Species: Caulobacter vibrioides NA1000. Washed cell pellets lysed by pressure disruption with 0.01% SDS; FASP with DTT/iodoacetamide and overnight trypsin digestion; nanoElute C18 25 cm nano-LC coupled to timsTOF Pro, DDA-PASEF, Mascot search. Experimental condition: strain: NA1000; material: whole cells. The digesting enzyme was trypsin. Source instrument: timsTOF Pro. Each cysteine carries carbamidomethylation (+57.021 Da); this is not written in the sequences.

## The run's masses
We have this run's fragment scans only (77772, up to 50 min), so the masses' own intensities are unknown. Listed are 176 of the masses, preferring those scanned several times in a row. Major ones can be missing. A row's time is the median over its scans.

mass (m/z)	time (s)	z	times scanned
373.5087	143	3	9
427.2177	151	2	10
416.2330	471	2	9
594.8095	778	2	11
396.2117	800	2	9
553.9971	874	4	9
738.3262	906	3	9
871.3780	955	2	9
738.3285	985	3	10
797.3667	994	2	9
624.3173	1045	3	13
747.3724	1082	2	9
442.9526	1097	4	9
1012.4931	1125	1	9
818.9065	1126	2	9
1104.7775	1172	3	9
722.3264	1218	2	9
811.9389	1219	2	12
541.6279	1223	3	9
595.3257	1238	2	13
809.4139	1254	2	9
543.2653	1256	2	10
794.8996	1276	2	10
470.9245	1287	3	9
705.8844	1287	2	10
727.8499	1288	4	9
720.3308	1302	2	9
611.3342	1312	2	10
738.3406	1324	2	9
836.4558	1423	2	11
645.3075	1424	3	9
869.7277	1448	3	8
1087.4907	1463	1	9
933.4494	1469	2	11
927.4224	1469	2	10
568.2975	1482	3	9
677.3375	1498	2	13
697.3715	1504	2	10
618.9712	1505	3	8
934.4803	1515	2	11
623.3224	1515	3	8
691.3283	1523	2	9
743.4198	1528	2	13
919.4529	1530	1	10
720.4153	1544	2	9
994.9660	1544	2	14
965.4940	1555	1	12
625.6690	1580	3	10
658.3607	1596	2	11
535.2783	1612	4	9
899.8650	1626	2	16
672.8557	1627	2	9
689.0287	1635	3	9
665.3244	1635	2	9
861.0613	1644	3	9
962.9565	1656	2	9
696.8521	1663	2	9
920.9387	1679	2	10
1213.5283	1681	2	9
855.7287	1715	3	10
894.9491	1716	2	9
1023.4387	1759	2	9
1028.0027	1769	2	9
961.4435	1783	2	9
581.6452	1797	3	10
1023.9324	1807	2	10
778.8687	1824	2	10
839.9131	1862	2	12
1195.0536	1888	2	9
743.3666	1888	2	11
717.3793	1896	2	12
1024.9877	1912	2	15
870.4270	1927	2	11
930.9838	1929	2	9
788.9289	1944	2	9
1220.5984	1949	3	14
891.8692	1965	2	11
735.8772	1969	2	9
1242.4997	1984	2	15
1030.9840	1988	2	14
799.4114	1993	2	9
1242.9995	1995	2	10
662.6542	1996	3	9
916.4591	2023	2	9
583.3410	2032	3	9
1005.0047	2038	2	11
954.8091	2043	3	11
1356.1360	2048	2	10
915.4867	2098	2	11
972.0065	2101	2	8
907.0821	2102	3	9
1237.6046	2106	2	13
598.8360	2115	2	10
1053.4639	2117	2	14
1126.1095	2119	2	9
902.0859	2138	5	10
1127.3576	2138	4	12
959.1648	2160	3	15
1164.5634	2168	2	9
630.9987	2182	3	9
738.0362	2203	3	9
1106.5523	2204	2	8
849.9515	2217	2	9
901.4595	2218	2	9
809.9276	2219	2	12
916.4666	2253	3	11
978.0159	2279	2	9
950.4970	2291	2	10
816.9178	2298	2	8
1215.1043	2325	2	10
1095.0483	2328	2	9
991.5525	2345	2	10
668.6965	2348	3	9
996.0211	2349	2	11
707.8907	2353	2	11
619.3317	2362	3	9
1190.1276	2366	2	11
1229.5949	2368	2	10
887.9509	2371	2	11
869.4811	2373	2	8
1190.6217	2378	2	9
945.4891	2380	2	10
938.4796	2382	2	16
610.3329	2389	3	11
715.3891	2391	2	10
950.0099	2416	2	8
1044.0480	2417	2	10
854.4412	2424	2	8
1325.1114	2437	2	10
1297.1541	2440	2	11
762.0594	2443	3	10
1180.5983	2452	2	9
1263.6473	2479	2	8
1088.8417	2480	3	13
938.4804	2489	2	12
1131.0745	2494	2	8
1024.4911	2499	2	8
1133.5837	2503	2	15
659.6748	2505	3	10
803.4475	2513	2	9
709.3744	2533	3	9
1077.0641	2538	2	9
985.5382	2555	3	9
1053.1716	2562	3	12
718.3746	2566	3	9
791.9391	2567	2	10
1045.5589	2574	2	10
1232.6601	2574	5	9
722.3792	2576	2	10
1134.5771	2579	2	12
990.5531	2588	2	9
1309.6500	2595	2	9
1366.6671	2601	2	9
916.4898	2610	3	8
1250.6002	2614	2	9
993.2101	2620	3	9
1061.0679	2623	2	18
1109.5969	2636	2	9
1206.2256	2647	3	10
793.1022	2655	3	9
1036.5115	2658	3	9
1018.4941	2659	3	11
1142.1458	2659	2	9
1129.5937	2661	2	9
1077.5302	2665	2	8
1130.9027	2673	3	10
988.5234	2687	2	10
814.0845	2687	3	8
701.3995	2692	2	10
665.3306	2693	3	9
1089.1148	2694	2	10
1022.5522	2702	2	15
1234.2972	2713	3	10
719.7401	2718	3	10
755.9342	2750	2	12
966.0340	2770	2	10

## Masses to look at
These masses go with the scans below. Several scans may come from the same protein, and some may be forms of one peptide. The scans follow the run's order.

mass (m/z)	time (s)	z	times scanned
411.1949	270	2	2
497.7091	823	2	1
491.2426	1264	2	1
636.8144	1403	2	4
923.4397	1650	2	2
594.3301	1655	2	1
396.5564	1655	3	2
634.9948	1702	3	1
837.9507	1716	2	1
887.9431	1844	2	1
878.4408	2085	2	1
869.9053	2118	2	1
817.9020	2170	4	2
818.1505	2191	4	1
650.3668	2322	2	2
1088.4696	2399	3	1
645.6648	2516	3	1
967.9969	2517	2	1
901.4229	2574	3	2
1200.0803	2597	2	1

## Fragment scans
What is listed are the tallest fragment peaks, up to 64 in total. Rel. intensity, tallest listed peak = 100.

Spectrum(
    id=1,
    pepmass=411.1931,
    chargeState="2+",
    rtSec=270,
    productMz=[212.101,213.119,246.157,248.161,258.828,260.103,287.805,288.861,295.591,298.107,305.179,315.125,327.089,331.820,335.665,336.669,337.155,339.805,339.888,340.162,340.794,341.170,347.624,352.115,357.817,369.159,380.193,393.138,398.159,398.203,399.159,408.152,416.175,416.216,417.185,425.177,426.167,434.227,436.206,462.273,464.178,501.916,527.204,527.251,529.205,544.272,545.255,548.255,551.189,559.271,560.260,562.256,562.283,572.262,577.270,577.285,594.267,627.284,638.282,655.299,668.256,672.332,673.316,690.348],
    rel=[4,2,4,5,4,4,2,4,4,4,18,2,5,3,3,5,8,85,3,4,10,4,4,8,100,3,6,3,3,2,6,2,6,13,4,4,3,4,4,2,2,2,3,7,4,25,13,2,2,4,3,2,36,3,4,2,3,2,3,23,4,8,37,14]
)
Interpreted peaks:
248.161  y2
260.103  b2
305.179  y3
336.669  y6-H2O++
337.155  y6-NH3++
416.175  internal QEGT
416.216  y4-H2O
434.227  y4
544.272  y5-H2O
545.255  y5-NH3
562.283  y5
672.332  y6-H2O
673.316  y6-NH3
690.348  y6
Matches:
1. MQQEGTK (confidence 0.99)

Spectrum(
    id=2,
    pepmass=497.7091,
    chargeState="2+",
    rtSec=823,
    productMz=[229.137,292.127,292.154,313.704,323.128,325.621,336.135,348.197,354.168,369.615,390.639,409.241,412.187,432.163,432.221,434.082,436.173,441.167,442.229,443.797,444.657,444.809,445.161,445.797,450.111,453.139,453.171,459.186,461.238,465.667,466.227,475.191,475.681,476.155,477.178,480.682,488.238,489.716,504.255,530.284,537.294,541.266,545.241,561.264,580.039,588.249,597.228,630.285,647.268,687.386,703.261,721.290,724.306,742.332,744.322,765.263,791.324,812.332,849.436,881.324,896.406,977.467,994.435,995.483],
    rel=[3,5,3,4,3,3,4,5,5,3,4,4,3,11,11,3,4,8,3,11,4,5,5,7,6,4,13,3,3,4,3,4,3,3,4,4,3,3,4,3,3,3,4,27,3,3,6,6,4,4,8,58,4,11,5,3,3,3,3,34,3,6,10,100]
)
Interpreted peaks:
432.163  y7-H2O++
432.221  y4
441.167  y7++
450.111  internal CCE
561.264  y5
721.290  y6
881.324  y7
Matches:
1. LCCEAADR (confidence 0.98)

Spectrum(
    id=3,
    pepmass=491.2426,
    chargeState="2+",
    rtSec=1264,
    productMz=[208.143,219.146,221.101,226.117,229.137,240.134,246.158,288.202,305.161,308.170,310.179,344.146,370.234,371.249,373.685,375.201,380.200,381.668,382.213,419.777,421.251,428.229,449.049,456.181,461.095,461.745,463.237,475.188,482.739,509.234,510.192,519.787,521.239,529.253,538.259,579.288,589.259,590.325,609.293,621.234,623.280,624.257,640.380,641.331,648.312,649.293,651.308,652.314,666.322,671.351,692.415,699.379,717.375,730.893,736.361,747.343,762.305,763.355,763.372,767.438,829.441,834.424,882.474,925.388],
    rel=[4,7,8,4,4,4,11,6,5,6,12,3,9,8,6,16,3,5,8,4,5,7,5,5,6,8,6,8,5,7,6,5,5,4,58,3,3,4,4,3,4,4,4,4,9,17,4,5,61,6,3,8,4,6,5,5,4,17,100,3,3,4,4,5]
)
Interpreted peaks:
246.158  y2
375.201  y3
482.739  prec-NH3++
521.239  y4-NH3
538.259  y4
648.312  y5-H2O
649.293  y5-NH3
666.322  y5
763.372  y6
834.424  y7
Matches:
1. FAPQYEAR (confidence 0.99)

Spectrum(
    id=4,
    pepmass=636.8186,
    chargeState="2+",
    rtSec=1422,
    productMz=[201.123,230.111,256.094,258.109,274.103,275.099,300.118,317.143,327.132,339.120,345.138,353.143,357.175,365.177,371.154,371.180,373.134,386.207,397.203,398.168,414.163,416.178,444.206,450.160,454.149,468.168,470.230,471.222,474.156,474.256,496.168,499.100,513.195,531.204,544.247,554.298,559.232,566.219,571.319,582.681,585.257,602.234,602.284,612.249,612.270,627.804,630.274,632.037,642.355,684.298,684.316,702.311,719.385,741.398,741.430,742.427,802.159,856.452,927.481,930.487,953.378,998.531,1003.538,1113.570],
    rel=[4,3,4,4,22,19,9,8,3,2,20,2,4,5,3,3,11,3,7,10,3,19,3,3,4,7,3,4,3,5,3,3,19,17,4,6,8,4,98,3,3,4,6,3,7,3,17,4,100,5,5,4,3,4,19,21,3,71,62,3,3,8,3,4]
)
Interpreted peaks:
256.094  b3-H2O
258.109  internal ADA
274.103  b3
317.143  a4
327.132  b4-H2O
345.138  b4
357.175  internal AADV
373.134  internal DAAD
386.207  y3-NH3
398.168  b5-H2O
416.178  b5
513.195  b6-H2O
531.204  b6
554.298  y5-NH3
571.319  y5
612.270  b7-H2O
627.804  prec-NH3++
630.274  b7
642.355  y6
741.430  y7
742.427  y7 isotope
856.452  y8
927.481  y9
998.531  y10
Matches:
1. SADAADVAPAVER isolated at M+1 (confidence 0.90)

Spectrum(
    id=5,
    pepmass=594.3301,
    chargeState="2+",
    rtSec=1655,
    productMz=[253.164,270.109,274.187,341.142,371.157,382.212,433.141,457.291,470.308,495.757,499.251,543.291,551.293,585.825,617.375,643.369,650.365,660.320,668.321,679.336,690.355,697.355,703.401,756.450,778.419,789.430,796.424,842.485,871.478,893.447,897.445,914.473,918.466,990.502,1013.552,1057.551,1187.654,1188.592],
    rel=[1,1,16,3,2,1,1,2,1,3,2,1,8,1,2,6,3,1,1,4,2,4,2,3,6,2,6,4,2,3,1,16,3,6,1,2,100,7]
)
Interpreted peaks:
253.164  b2-NH3
270.109  internal GPD
274.187  y2
382.212  b3-NH3
543.291  y5
585.825  prec-NH3++
690.355  y6
789.430  y7
897.445  b8-NH3
914.473  b8
918.466  y8
1013.552  b9
1057.551  y9-NH3
1187.654  prec
Matches:
1. LREVFGPDVR (confidence 0.99)

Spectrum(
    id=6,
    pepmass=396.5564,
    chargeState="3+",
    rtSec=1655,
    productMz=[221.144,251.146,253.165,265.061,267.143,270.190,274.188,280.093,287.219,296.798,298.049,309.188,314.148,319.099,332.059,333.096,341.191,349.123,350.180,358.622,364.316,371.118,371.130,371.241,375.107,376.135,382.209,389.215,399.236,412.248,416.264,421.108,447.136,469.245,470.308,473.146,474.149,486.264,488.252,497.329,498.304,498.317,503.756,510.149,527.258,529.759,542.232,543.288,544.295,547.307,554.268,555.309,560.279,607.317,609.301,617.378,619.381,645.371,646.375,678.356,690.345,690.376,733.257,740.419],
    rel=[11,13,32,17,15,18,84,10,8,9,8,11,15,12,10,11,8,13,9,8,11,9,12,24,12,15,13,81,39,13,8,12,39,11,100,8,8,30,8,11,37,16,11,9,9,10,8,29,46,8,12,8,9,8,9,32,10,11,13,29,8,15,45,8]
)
Interpreted peaks:
253.165  b2-NH3
270.190  b2
274.188  y2
371.241  a3
382.209  b3-NH3
389.215  y3
399.236  b3
469.245  y4-NH3
470.308  a4
486.264  y4
498.304  b4
543.288  y5
617.378  a5
645.371  b5
Matches:
1. LREVFGPDVR (confidence 0.99)

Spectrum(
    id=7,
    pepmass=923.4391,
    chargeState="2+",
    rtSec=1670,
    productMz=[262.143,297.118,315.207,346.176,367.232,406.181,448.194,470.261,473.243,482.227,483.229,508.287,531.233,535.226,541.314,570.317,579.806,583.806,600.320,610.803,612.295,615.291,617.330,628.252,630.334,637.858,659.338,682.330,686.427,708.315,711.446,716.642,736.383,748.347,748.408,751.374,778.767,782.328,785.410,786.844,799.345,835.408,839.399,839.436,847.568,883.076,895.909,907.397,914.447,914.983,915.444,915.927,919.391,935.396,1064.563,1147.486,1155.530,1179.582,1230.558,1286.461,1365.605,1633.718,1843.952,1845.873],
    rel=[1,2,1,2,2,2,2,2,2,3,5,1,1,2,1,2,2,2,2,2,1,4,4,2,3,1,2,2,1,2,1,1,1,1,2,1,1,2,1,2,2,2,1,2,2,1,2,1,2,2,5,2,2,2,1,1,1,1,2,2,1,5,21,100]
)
Interpreted peaks:
262.143  y2
482.227  y4
531.233  y10++
615.291  y12++
617.330  b6
708.315  y14++
782.328  y7
785.410  b8
907.397  y9-NH3
914.447  prec-H2O++
1064.563  b11
1179.582  b12
1633.718  y16
1845.873  prec
Matches:
1. LVFAGEPAHAAN(deam)ANGYDK (confidence 0.25)
2. LVFAGEPAHAANAN(deam)GYDK (confidence 0.05)
3. anything else (confidence 0.70)

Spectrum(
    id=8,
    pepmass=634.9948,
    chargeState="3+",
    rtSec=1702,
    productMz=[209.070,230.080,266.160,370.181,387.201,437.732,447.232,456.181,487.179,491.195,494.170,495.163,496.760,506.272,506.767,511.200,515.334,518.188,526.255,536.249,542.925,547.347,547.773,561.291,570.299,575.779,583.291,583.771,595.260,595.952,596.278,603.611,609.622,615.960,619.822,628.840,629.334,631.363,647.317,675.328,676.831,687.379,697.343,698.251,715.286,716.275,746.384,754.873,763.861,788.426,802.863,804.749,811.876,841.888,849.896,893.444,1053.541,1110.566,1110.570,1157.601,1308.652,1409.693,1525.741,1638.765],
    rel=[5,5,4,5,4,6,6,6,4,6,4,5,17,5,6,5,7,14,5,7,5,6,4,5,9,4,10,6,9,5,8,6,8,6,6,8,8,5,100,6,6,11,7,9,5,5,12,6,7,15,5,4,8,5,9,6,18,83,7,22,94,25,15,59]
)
Interpreted peaks:
387.201  y3
447.232  y7++
496.760  b10-H2O++
570.299  b11-H2O++
628.840  b12++
647.317  y5
675.328  y12-NH3++
746.384  y6
1157.601  b11
Matches:
1. KITGHVEGSTFVPYPDR (confidence 0.90)

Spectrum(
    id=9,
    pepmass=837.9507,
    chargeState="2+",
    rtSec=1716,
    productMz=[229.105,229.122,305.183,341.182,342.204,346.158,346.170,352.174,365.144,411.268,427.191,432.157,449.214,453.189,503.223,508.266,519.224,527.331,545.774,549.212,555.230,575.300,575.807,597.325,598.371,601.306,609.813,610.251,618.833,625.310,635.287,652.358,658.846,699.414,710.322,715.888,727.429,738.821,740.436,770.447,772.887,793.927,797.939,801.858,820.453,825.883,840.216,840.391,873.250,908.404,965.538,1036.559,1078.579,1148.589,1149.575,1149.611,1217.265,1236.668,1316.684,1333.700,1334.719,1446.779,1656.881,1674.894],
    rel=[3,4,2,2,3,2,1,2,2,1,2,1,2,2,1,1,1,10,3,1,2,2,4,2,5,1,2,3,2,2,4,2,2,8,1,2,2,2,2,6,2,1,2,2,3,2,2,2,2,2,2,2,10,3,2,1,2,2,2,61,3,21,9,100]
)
Interpreted peaks:
229.122  b2
341.182  internal ATAP
342.204  b3
527.331  y5
575.300  y12++
597.325  b6
598.371  y6
609.813  y13-H2O++
618.833  y13++
658.846  b14++
699.414  y7
770.447  y8
1078.579  y11
1148.589  b12
1149.611  y12
1236.668  y13
1316.684  b14
1333.700  y14
1446.779  y15
1674.894  prec
Matches:
1. VEIPSANGHATAPALAR (confidence 0.99)

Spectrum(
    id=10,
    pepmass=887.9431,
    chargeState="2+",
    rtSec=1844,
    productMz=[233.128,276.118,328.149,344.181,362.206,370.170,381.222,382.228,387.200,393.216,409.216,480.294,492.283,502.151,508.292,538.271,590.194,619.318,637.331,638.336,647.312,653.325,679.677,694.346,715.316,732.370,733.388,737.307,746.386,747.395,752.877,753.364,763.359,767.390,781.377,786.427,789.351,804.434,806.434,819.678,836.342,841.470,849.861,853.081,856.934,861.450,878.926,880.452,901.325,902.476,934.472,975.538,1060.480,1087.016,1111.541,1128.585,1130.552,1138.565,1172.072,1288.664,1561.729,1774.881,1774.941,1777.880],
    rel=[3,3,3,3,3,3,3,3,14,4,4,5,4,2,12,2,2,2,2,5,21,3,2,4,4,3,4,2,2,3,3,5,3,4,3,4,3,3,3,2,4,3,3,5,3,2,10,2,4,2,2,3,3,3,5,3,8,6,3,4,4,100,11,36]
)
Compared with scan 8, the neutral mass is about 128.09 Da lighter. The peaks in common include scan 8's y3, y5 and y6.
Interpreted peaks:
370.170  y3-NH3
381.222  a4
387.200  y3
409.216  b4
480.294  a5
508.292  b5
619.318  b6-H2O
637.331  b6
647.312  y5
694.346  b7
746.386  y6
763.359  b8-H2O
781.377  b8
878.926  prec-H2O++
1128.585  b11
1138.565  y10
1774.881  prec
Matches:
1. ITGHVEGSTFVPYPDR (confidence 0.99)

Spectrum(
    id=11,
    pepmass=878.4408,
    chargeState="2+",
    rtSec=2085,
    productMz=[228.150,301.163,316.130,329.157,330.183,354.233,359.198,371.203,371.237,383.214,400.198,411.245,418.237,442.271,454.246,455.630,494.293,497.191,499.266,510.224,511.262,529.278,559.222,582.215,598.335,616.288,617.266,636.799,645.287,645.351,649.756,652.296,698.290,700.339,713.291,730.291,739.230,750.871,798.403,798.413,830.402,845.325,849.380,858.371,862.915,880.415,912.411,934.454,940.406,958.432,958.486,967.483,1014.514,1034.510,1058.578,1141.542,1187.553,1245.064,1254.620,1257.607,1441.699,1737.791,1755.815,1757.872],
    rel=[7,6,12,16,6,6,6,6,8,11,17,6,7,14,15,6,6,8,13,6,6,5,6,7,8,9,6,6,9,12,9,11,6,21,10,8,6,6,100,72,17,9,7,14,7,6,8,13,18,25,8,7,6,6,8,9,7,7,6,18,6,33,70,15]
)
Interpreted peaks:
301.163  a3
329.157  b3
371.237  y3
442.271  y4
499.266  b5
798.413  b8
830.402  y8
1257.607  y12
Matches:
1. AWAVAAEVQSGEDAPVR (confidence 0.85)
2. anything else (confidence 0.15)
Looks chimeric with: WEGELDDIPPEGEAAK (2+), giving b2 316.130, y8 798.403, b7 845.325, y11 1141.542, y12 1254.620

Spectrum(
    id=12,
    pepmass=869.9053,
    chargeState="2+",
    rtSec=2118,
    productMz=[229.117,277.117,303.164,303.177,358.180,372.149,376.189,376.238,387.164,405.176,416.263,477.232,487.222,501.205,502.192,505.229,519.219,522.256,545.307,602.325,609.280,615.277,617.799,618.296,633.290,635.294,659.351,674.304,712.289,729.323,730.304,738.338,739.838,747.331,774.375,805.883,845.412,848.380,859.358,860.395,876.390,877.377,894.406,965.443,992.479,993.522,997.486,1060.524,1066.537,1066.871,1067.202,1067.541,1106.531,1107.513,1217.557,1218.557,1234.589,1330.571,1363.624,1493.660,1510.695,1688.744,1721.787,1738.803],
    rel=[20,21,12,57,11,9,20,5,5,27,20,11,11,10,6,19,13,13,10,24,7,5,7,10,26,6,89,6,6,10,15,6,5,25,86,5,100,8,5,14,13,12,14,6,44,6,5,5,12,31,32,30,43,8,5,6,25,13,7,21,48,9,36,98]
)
Interpreted peaks:
229.117  b2
277.117  internal FE
303.177  y3
358.180  b3-H2O
372.149  internal EQN
376.189  b3
387.164  internal FEQ-H2O
405.176  internal FEQ
416.263  y4
477.232  a4
487.222  b4-H2O
505.229  b4
519.219  internal FEQN
545.307  y5
602.325  y6
609.280  y12-NH3++
615.277  b5-H2O
617.799  y12++
618.296  y12++ isotope
633.290  b5
659.351  y7
729.323  b6-H2O
730.304  b6-NH3
747.331  b6
774.375  y8
845.412  y9
876.390  b7-H2O
877.377  b7-NH3
894.406  b7
965.443  b8
992.479  y10
1106.531  y11
1217.557  y12-NH3
1218.557  y12-NH3 isotope
1234.589  y12
1363.624  y13
1493.660  b14
1510.695  y14
1738.803  prec
Matches:
1. EVFEQNFADGGELGAR (confidence 0.99)

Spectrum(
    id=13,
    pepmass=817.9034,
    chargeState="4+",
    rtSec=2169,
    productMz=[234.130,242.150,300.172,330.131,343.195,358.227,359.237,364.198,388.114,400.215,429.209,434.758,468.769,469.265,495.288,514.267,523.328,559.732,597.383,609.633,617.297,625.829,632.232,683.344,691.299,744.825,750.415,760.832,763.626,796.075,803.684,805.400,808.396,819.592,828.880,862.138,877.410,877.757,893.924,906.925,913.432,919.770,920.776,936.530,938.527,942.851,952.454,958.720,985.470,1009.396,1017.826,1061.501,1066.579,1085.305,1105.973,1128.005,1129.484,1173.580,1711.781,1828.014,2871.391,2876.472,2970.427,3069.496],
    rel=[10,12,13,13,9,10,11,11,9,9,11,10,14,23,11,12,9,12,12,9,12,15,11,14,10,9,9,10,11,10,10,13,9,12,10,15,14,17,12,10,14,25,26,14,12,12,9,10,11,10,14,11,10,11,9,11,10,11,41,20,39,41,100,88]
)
Interpreted peaks:
343.195  y6-NH3++
359.237  y3
400.215  b4
468.769  y8++
495.288  b5-H2O
625.829  y11++
683.344  y12++
936.530  y8
952.454  b17++
1711.781  y15
2970.427  y26
3069.496  y27
Matches:
1. AQVTIQVNGRPYMVGCEDGQEPHLTELAR (confidence 0.90)

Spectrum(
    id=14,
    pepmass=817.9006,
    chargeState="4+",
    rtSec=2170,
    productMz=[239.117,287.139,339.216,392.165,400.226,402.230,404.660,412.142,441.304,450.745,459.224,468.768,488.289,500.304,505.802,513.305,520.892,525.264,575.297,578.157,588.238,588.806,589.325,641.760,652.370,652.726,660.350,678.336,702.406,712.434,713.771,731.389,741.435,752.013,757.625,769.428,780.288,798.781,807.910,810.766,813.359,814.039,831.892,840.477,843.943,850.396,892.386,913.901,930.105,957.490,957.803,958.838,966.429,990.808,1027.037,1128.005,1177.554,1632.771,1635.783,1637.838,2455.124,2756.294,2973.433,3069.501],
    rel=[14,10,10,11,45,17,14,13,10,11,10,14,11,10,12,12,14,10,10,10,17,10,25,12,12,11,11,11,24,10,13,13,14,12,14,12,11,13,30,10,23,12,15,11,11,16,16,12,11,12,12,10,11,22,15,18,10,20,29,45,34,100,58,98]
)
Interpreted peaks:
392.165  internal PYM
400.226  b4
468.768  y8++
488.289  y4
513.305  b5
588.806  y10-NH3++
589.325  y5
702.406  y6
807.910  b15++
990.808  y26+++
2756.294  y24
3069.501  y27
Matches:
1. AQVTIQVNGRPYMVGCEDGQEPHLTELAR (confidence 0.90)

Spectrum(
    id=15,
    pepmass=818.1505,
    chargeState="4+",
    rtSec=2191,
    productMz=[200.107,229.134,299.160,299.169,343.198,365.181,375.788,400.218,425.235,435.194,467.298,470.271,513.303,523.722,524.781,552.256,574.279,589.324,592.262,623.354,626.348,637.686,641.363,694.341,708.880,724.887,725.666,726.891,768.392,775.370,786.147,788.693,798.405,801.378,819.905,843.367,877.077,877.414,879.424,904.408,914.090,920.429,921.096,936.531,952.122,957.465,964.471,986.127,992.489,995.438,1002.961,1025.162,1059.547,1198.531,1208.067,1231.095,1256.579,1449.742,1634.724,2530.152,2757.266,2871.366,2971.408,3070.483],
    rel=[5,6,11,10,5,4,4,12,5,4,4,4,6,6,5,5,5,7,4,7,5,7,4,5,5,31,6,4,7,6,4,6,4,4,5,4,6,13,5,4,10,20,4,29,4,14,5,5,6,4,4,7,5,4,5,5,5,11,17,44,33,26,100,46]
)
Interpreted peaks:
299.169  b3
343.198  y6-NH3++
400.218  b4
470.271  y4-H2O
513.303  b5
524.781  y9-NH3++
552.256  y14+++
589.324  y5
623.354  b6-H2O
641.363  b6
879.424  b16-NH3++
936.531  y8
1208.067  y21++
1256.579  y22-NH3++
Matches:
1. AQVTIQVNGRPYMVGCEDGQEPHLTELAR isolated at M+1 (confidence 0.45)
2. AQVTIEVNGRPYMVGCEDGQEPHLTELAR (confidence 0.45)

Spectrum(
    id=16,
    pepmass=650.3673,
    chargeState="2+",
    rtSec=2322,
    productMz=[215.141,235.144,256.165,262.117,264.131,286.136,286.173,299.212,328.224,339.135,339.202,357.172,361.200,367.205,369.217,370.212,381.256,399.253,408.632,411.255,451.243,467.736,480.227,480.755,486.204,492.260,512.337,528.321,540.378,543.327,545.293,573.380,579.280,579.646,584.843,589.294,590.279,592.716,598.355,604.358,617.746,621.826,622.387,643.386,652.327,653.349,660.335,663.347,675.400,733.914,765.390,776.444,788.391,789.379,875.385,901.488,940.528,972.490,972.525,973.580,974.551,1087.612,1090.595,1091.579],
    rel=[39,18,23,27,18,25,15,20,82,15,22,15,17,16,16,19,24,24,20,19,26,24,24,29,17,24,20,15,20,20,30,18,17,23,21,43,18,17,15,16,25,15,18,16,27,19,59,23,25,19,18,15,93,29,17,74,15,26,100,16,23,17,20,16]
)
Interpreted peaks:
215.141  b2
328.224  b3
381.256  b4-H2O
399.253  b4
451.243  y8++
512.337  b5
589.294  y5
622.387  b6-H2O
660.335  y6
788.391  y7
901.488  y8
972.525  y9
Matches:
1. TLLALQAEIDGR (confidence 0.99)

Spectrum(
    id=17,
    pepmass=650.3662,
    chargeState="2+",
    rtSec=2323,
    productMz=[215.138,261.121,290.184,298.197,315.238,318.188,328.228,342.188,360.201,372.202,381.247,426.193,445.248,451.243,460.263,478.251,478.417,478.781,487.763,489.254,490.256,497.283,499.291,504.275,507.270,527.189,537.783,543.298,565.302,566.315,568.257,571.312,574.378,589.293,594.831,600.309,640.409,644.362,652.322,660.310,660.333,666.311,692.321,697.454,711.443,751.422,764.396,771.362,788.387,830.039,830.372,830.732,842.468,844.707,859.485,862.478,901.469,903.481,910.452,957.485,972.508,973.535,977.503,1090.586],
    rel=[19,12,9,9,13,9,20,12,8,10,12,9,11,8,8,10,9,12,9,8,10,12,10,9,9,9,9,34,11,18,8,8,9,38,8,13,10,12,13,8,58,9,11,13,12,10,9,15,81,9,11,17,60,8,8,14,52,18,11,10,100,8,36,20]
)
Same precursor as scan 16 and at about the same time. The peaks in common include that scan's b2, b3, y5, y6, y7, y8, y8++ and y9.
Interpreted peaks:
215.138  b2
328.228  b3
381.247  b4-H2O
451.243  y8++
478.251  y9-NH3++
543.298  y10++
589.293  y5
640.409  b6
660.333  y6
711.443  b7
771.362  y7-NH3
788.387  y7
901.469  y8
972.508  y9
Matches:
1. TLLALQAEIDGR (confidence 0.99)

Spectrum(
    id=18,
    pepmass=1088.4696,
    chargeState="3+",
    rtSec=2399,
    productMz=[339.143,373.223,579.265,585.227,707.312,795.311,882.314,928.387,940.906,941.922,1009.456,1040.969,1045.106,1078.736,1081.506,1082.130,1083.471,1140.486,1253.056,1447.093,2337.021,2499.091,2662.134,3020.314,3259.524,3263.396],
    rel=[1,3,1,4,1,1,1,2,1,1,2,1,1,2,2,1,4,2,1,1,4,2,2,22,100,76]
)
Interpreted peaks:
373.223  y3
585.227  b5-NH3
928.387  b7
940.906  y18++
941.922  b17++
1040.969  y20++
1083.471  b20-NH3++
2499.091  y24
2662.134  y25
3020.314  y28
3263.396  prec
Matches:
1. NEPNFYYGPTAEAFGHSGWGGSCAFADPTR (confidence 0.90)

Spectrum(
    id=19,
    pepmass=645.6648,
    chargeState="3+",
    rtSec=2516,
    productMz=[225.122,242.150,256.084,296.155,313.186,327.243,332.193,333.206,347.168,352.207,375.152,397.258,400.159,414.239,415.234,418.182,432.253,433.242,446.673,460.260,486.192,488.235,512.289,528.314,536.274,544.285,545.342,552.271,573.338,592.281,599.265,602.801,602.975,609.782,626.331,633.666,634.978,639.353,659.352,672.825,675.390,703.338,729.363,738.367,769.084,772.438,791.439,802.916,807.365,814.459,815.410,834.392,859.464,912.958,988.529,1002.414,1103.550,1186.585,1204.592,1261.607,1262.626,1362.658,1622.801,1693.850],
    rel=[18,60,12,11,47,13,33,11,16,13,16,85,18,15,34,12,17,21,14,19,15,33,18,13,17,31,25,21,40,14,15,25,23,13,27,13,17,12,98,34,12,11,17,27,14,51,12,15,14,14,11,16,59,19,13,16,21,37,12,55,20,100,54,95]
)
Interpreted peaks:
225.122  b2-NH3
242.150  b2
296.155  b3-NH3
313.186  b3
375.152  internal TGTD
397.258  y3
433.242  internal AFLT
460.260  b4
512.289  y4
552.271  y9++
573.338  b5
602.801  y10++
659.352  y5
672.825  y12-H2O++
729.363  y13-H2O++
738.367  y13++
772.438  y6
802.916  y14-H2O++
814.459  b8-H2O
859.464  y7
988.529  y8
1103.550  y9
1186.585  y10-H2O
1204.592  y10
1261.607  y11
1362.658  y12
1622.801  y14
1693.850  y15
Matches:
1. LQAFLTGTDESLFDHLK (confidence 0.99)

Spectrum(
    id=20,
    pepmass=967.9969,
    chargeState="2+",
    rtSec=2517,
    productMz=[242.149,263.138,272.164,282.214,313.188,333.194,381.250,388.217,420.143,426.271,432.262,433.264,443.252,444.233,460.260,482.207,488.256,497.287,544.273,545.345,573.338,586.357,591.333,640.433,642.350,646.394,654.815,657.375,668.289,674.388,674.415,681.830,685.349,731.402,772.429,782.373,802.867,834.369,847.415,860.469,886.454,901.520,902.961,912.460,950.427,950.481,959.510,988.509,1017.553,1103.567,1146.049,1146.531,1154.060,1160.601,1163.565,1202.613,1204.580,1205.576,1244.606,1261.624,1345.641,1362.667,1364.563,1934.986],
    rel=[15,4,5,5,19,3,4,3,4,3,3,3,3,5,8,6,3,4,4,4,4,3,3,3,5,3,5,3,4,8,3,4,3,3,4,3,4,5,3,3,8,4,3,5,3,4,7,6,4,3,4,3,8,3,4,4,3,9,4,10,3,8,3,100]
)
Same neutral mass as scan 19, in a different charge state and at about the same time. The peaks in common include that scan's b3, b4, b5, y6, y8, y10, y11 and y12.
Interpreted peaks:
242.149  b2
313.188  b3
432.262  a4
460.260  b4
545.345  a5
573.338  b5
646.394  a6
674.388  b6
681.830  y12++
731.402  b7
772.429  y6
847.415  y15++
988.509  y8
1146.531  b11-NH3
1163.565  b11
1204.580  y10
1261.624  y11
1345.641  y12-NH3
1362.667  y12
1934.986  prec
Matches:
1. LQAFLTGTDESLFDHLK (confidence 0.99)

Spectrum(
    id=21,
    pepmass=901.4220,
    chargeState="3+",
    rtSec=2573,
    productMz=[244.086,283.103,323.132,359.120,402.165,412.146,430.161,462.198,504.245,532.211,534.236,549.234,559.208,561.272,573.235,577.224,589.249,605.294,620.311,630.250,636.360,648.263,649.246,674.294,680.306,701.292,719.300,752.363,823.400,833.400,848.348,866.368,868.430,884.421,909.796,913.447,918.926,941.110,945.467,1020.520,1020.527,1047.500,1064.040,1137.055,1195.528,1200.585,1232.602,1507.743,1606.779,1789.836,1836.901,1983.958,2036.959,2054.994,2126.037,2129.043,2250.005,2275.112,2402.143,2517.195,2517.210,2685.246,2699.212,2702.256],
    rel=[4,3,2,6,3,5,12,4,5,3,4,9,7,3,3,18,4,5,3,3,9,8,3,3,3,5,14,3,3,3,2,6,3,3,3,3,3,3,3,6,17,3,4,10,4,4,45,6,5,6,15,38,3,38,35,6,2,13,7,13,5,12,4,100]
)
Interpreted peaks:
283.103  b4-H2O
359.120  internal DGGE
402.165  a5
412.146  b5-H2O
430.161  b5
504.245  internal EVFQ
549.234  a6
577.224  b6
630.250  b7-H2O
636.360  y5
648.263  b7
701.292  b8-H2O
719.300  b8
866.368  b9
868.430  y15++
1020.520  y9
1137.055  y20++
1195.528  b12
1232.602  y11
1507.743  y13
1836.901  y16
1983.958  y17
2054.994  y18
2126.037  y19
2402.143  y21
2702.256  prec
Matches:
1. ADGGEFAAFTEVFQPDPASEPNIHR (confidence 0.99)

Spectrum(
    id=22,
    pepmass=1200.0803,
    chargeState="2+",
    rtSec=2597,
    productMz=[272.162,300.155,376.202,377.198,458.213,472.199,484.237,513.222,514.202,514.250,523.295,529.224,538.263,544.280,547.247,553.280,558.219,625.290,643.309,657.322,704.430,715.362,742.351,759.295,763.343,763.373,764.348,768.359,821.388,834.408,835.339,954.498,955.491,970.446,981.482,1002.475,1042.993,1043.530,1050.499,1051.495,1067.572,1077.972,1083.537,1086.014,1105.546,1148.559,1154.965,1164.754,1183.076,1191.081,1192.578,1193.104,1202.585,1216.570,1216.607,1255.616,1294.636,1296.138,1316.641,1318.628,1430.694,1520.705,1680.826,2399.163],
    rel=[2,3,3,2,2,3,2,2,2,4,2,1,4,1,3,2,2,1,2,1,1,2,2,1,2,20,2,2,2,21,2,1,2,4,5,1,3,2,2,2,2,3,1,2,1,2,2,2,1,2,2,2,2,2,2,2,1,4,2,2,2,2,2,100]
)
Relative to scan 3, the neutral mass is about 1417.68 Da heavier. The peaks in common include scan 3's y4, y6 and y7.
Interpreted peaks:
272.162  a3
300.155  b3
514.250  b5
538.263  y4
715.362  y12++
763.373  y6
834.408  y7
970.446  b11
981.482  y8
1050.499  y20++
1083.537  b12
1086.014  y21++
1191.081  prec-H2O++
1255.616  b14
1316.641  y11
2399.163  prec
Matches:
1. VEAVDGGGDGLLTAYFAPQYEAR (confidence 0.90)

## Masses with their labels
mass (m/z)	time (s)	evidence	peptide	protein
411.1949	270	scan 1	MQQEGTK	zapA
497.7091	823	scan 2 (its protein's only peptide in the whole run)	LCCEAADR	Acyl-CoA dehydrogenase (A0A0H3CCJ4) (rests on one peptide)
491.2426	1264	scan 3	FAPQYEAR	peptidoglycan lytic exotransglycosylase (A0A0H3CDC9)
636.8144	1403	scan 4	SADAADVAPAVER isolated at M+1	trpA
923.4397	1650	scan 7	LVFAGEPAHAAN(deam)ANGYDK (only a guess)	recF, if the peptide is right
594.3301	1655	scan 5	LREVFGPDVR	cicA
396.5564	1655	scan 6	LREVFGPDVR	cicA
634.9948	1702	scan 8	KITGHVEGSTFVPYPDR	peptidoglycan lytic exotransglycosylase (A0A0H3CDC9)
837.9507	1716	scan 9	VEIPSANGHATAPALAR	Beta-lactamase class C family protein (A0A0H3C4U3)
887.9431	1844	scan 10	ITGHVEGSTFVPYPDR	peptidoglycan lytic exotransglycosylase (A0A0H3CDC9)
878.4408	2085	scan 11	AWAVAAEVQSGEDAPVR	recF
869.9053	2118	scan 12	EVFEQNFADGGELGAR	Beta-lactamase class C family protein (A0A0H3C4U3)
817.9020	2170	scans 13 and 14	AQVTIQVNGRPYMVGCEDGQEPHLTELAR	zapA
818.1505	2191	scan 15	AQVTIQVNGRPYMVGCEDGQEPHLTELAR isolated at M+1 (only a guess)	zapA, if the peptide is right
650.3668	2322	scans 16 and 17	TLLALQAEIDGR	recF
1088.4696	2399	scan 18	NEPNFYYGPTAEAFGHSGWGGSCAFADPTR	Beta-lactamase class C family protein (A0A0H3C4U3)
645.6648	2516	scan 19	LQAFLTGTDESLFDHLK	recF
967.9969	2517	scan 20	LQAFLTGTDESLFDHLK	recF
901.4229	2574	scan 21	ADGGEFAAFTEVFQPDPASEPNIHR	DnaJ-like protein djlA (A0A0H3C8I2)
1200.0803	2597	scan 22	VEAVDGGGDGLLTAYFAPQYEAR	peptidoglycan lytic exotransglycosylase (A0A0H3CDC9)

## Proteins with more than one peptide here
- Scans 1, 13 and 14: 2 peptides of Cell division protein ZapA (zapA, A0A0H3CCW6). These scans cover residues 2-30 and 80-86 of its 108 residues. Scan 15 may belong here too.
- Scans 3, 8, 10 and 22: 4 peptides of peptidoglycan lytic exotransglycosylase (CCNA_03856, A0A0H3CDC9). These scans cover residues 122-144 and 178-194 of its 395 residues.
- Scans 9, 12 and 18: 3 peptides of Beta-lactamase class C family protein (CCNA_00255, A0A0H3C4U3). These scans cover residues 17-32, 247-263 and 313-342 of its 374 residues.
- Scans 11, 16, 17, 19 and 20: 3 peptides of DNA replication and repair protein RecF (recF, B8GXP9). These scans cover residues 75-91, 211-222 and 352-368 of its 387 residues. Scan 7 may belong here too.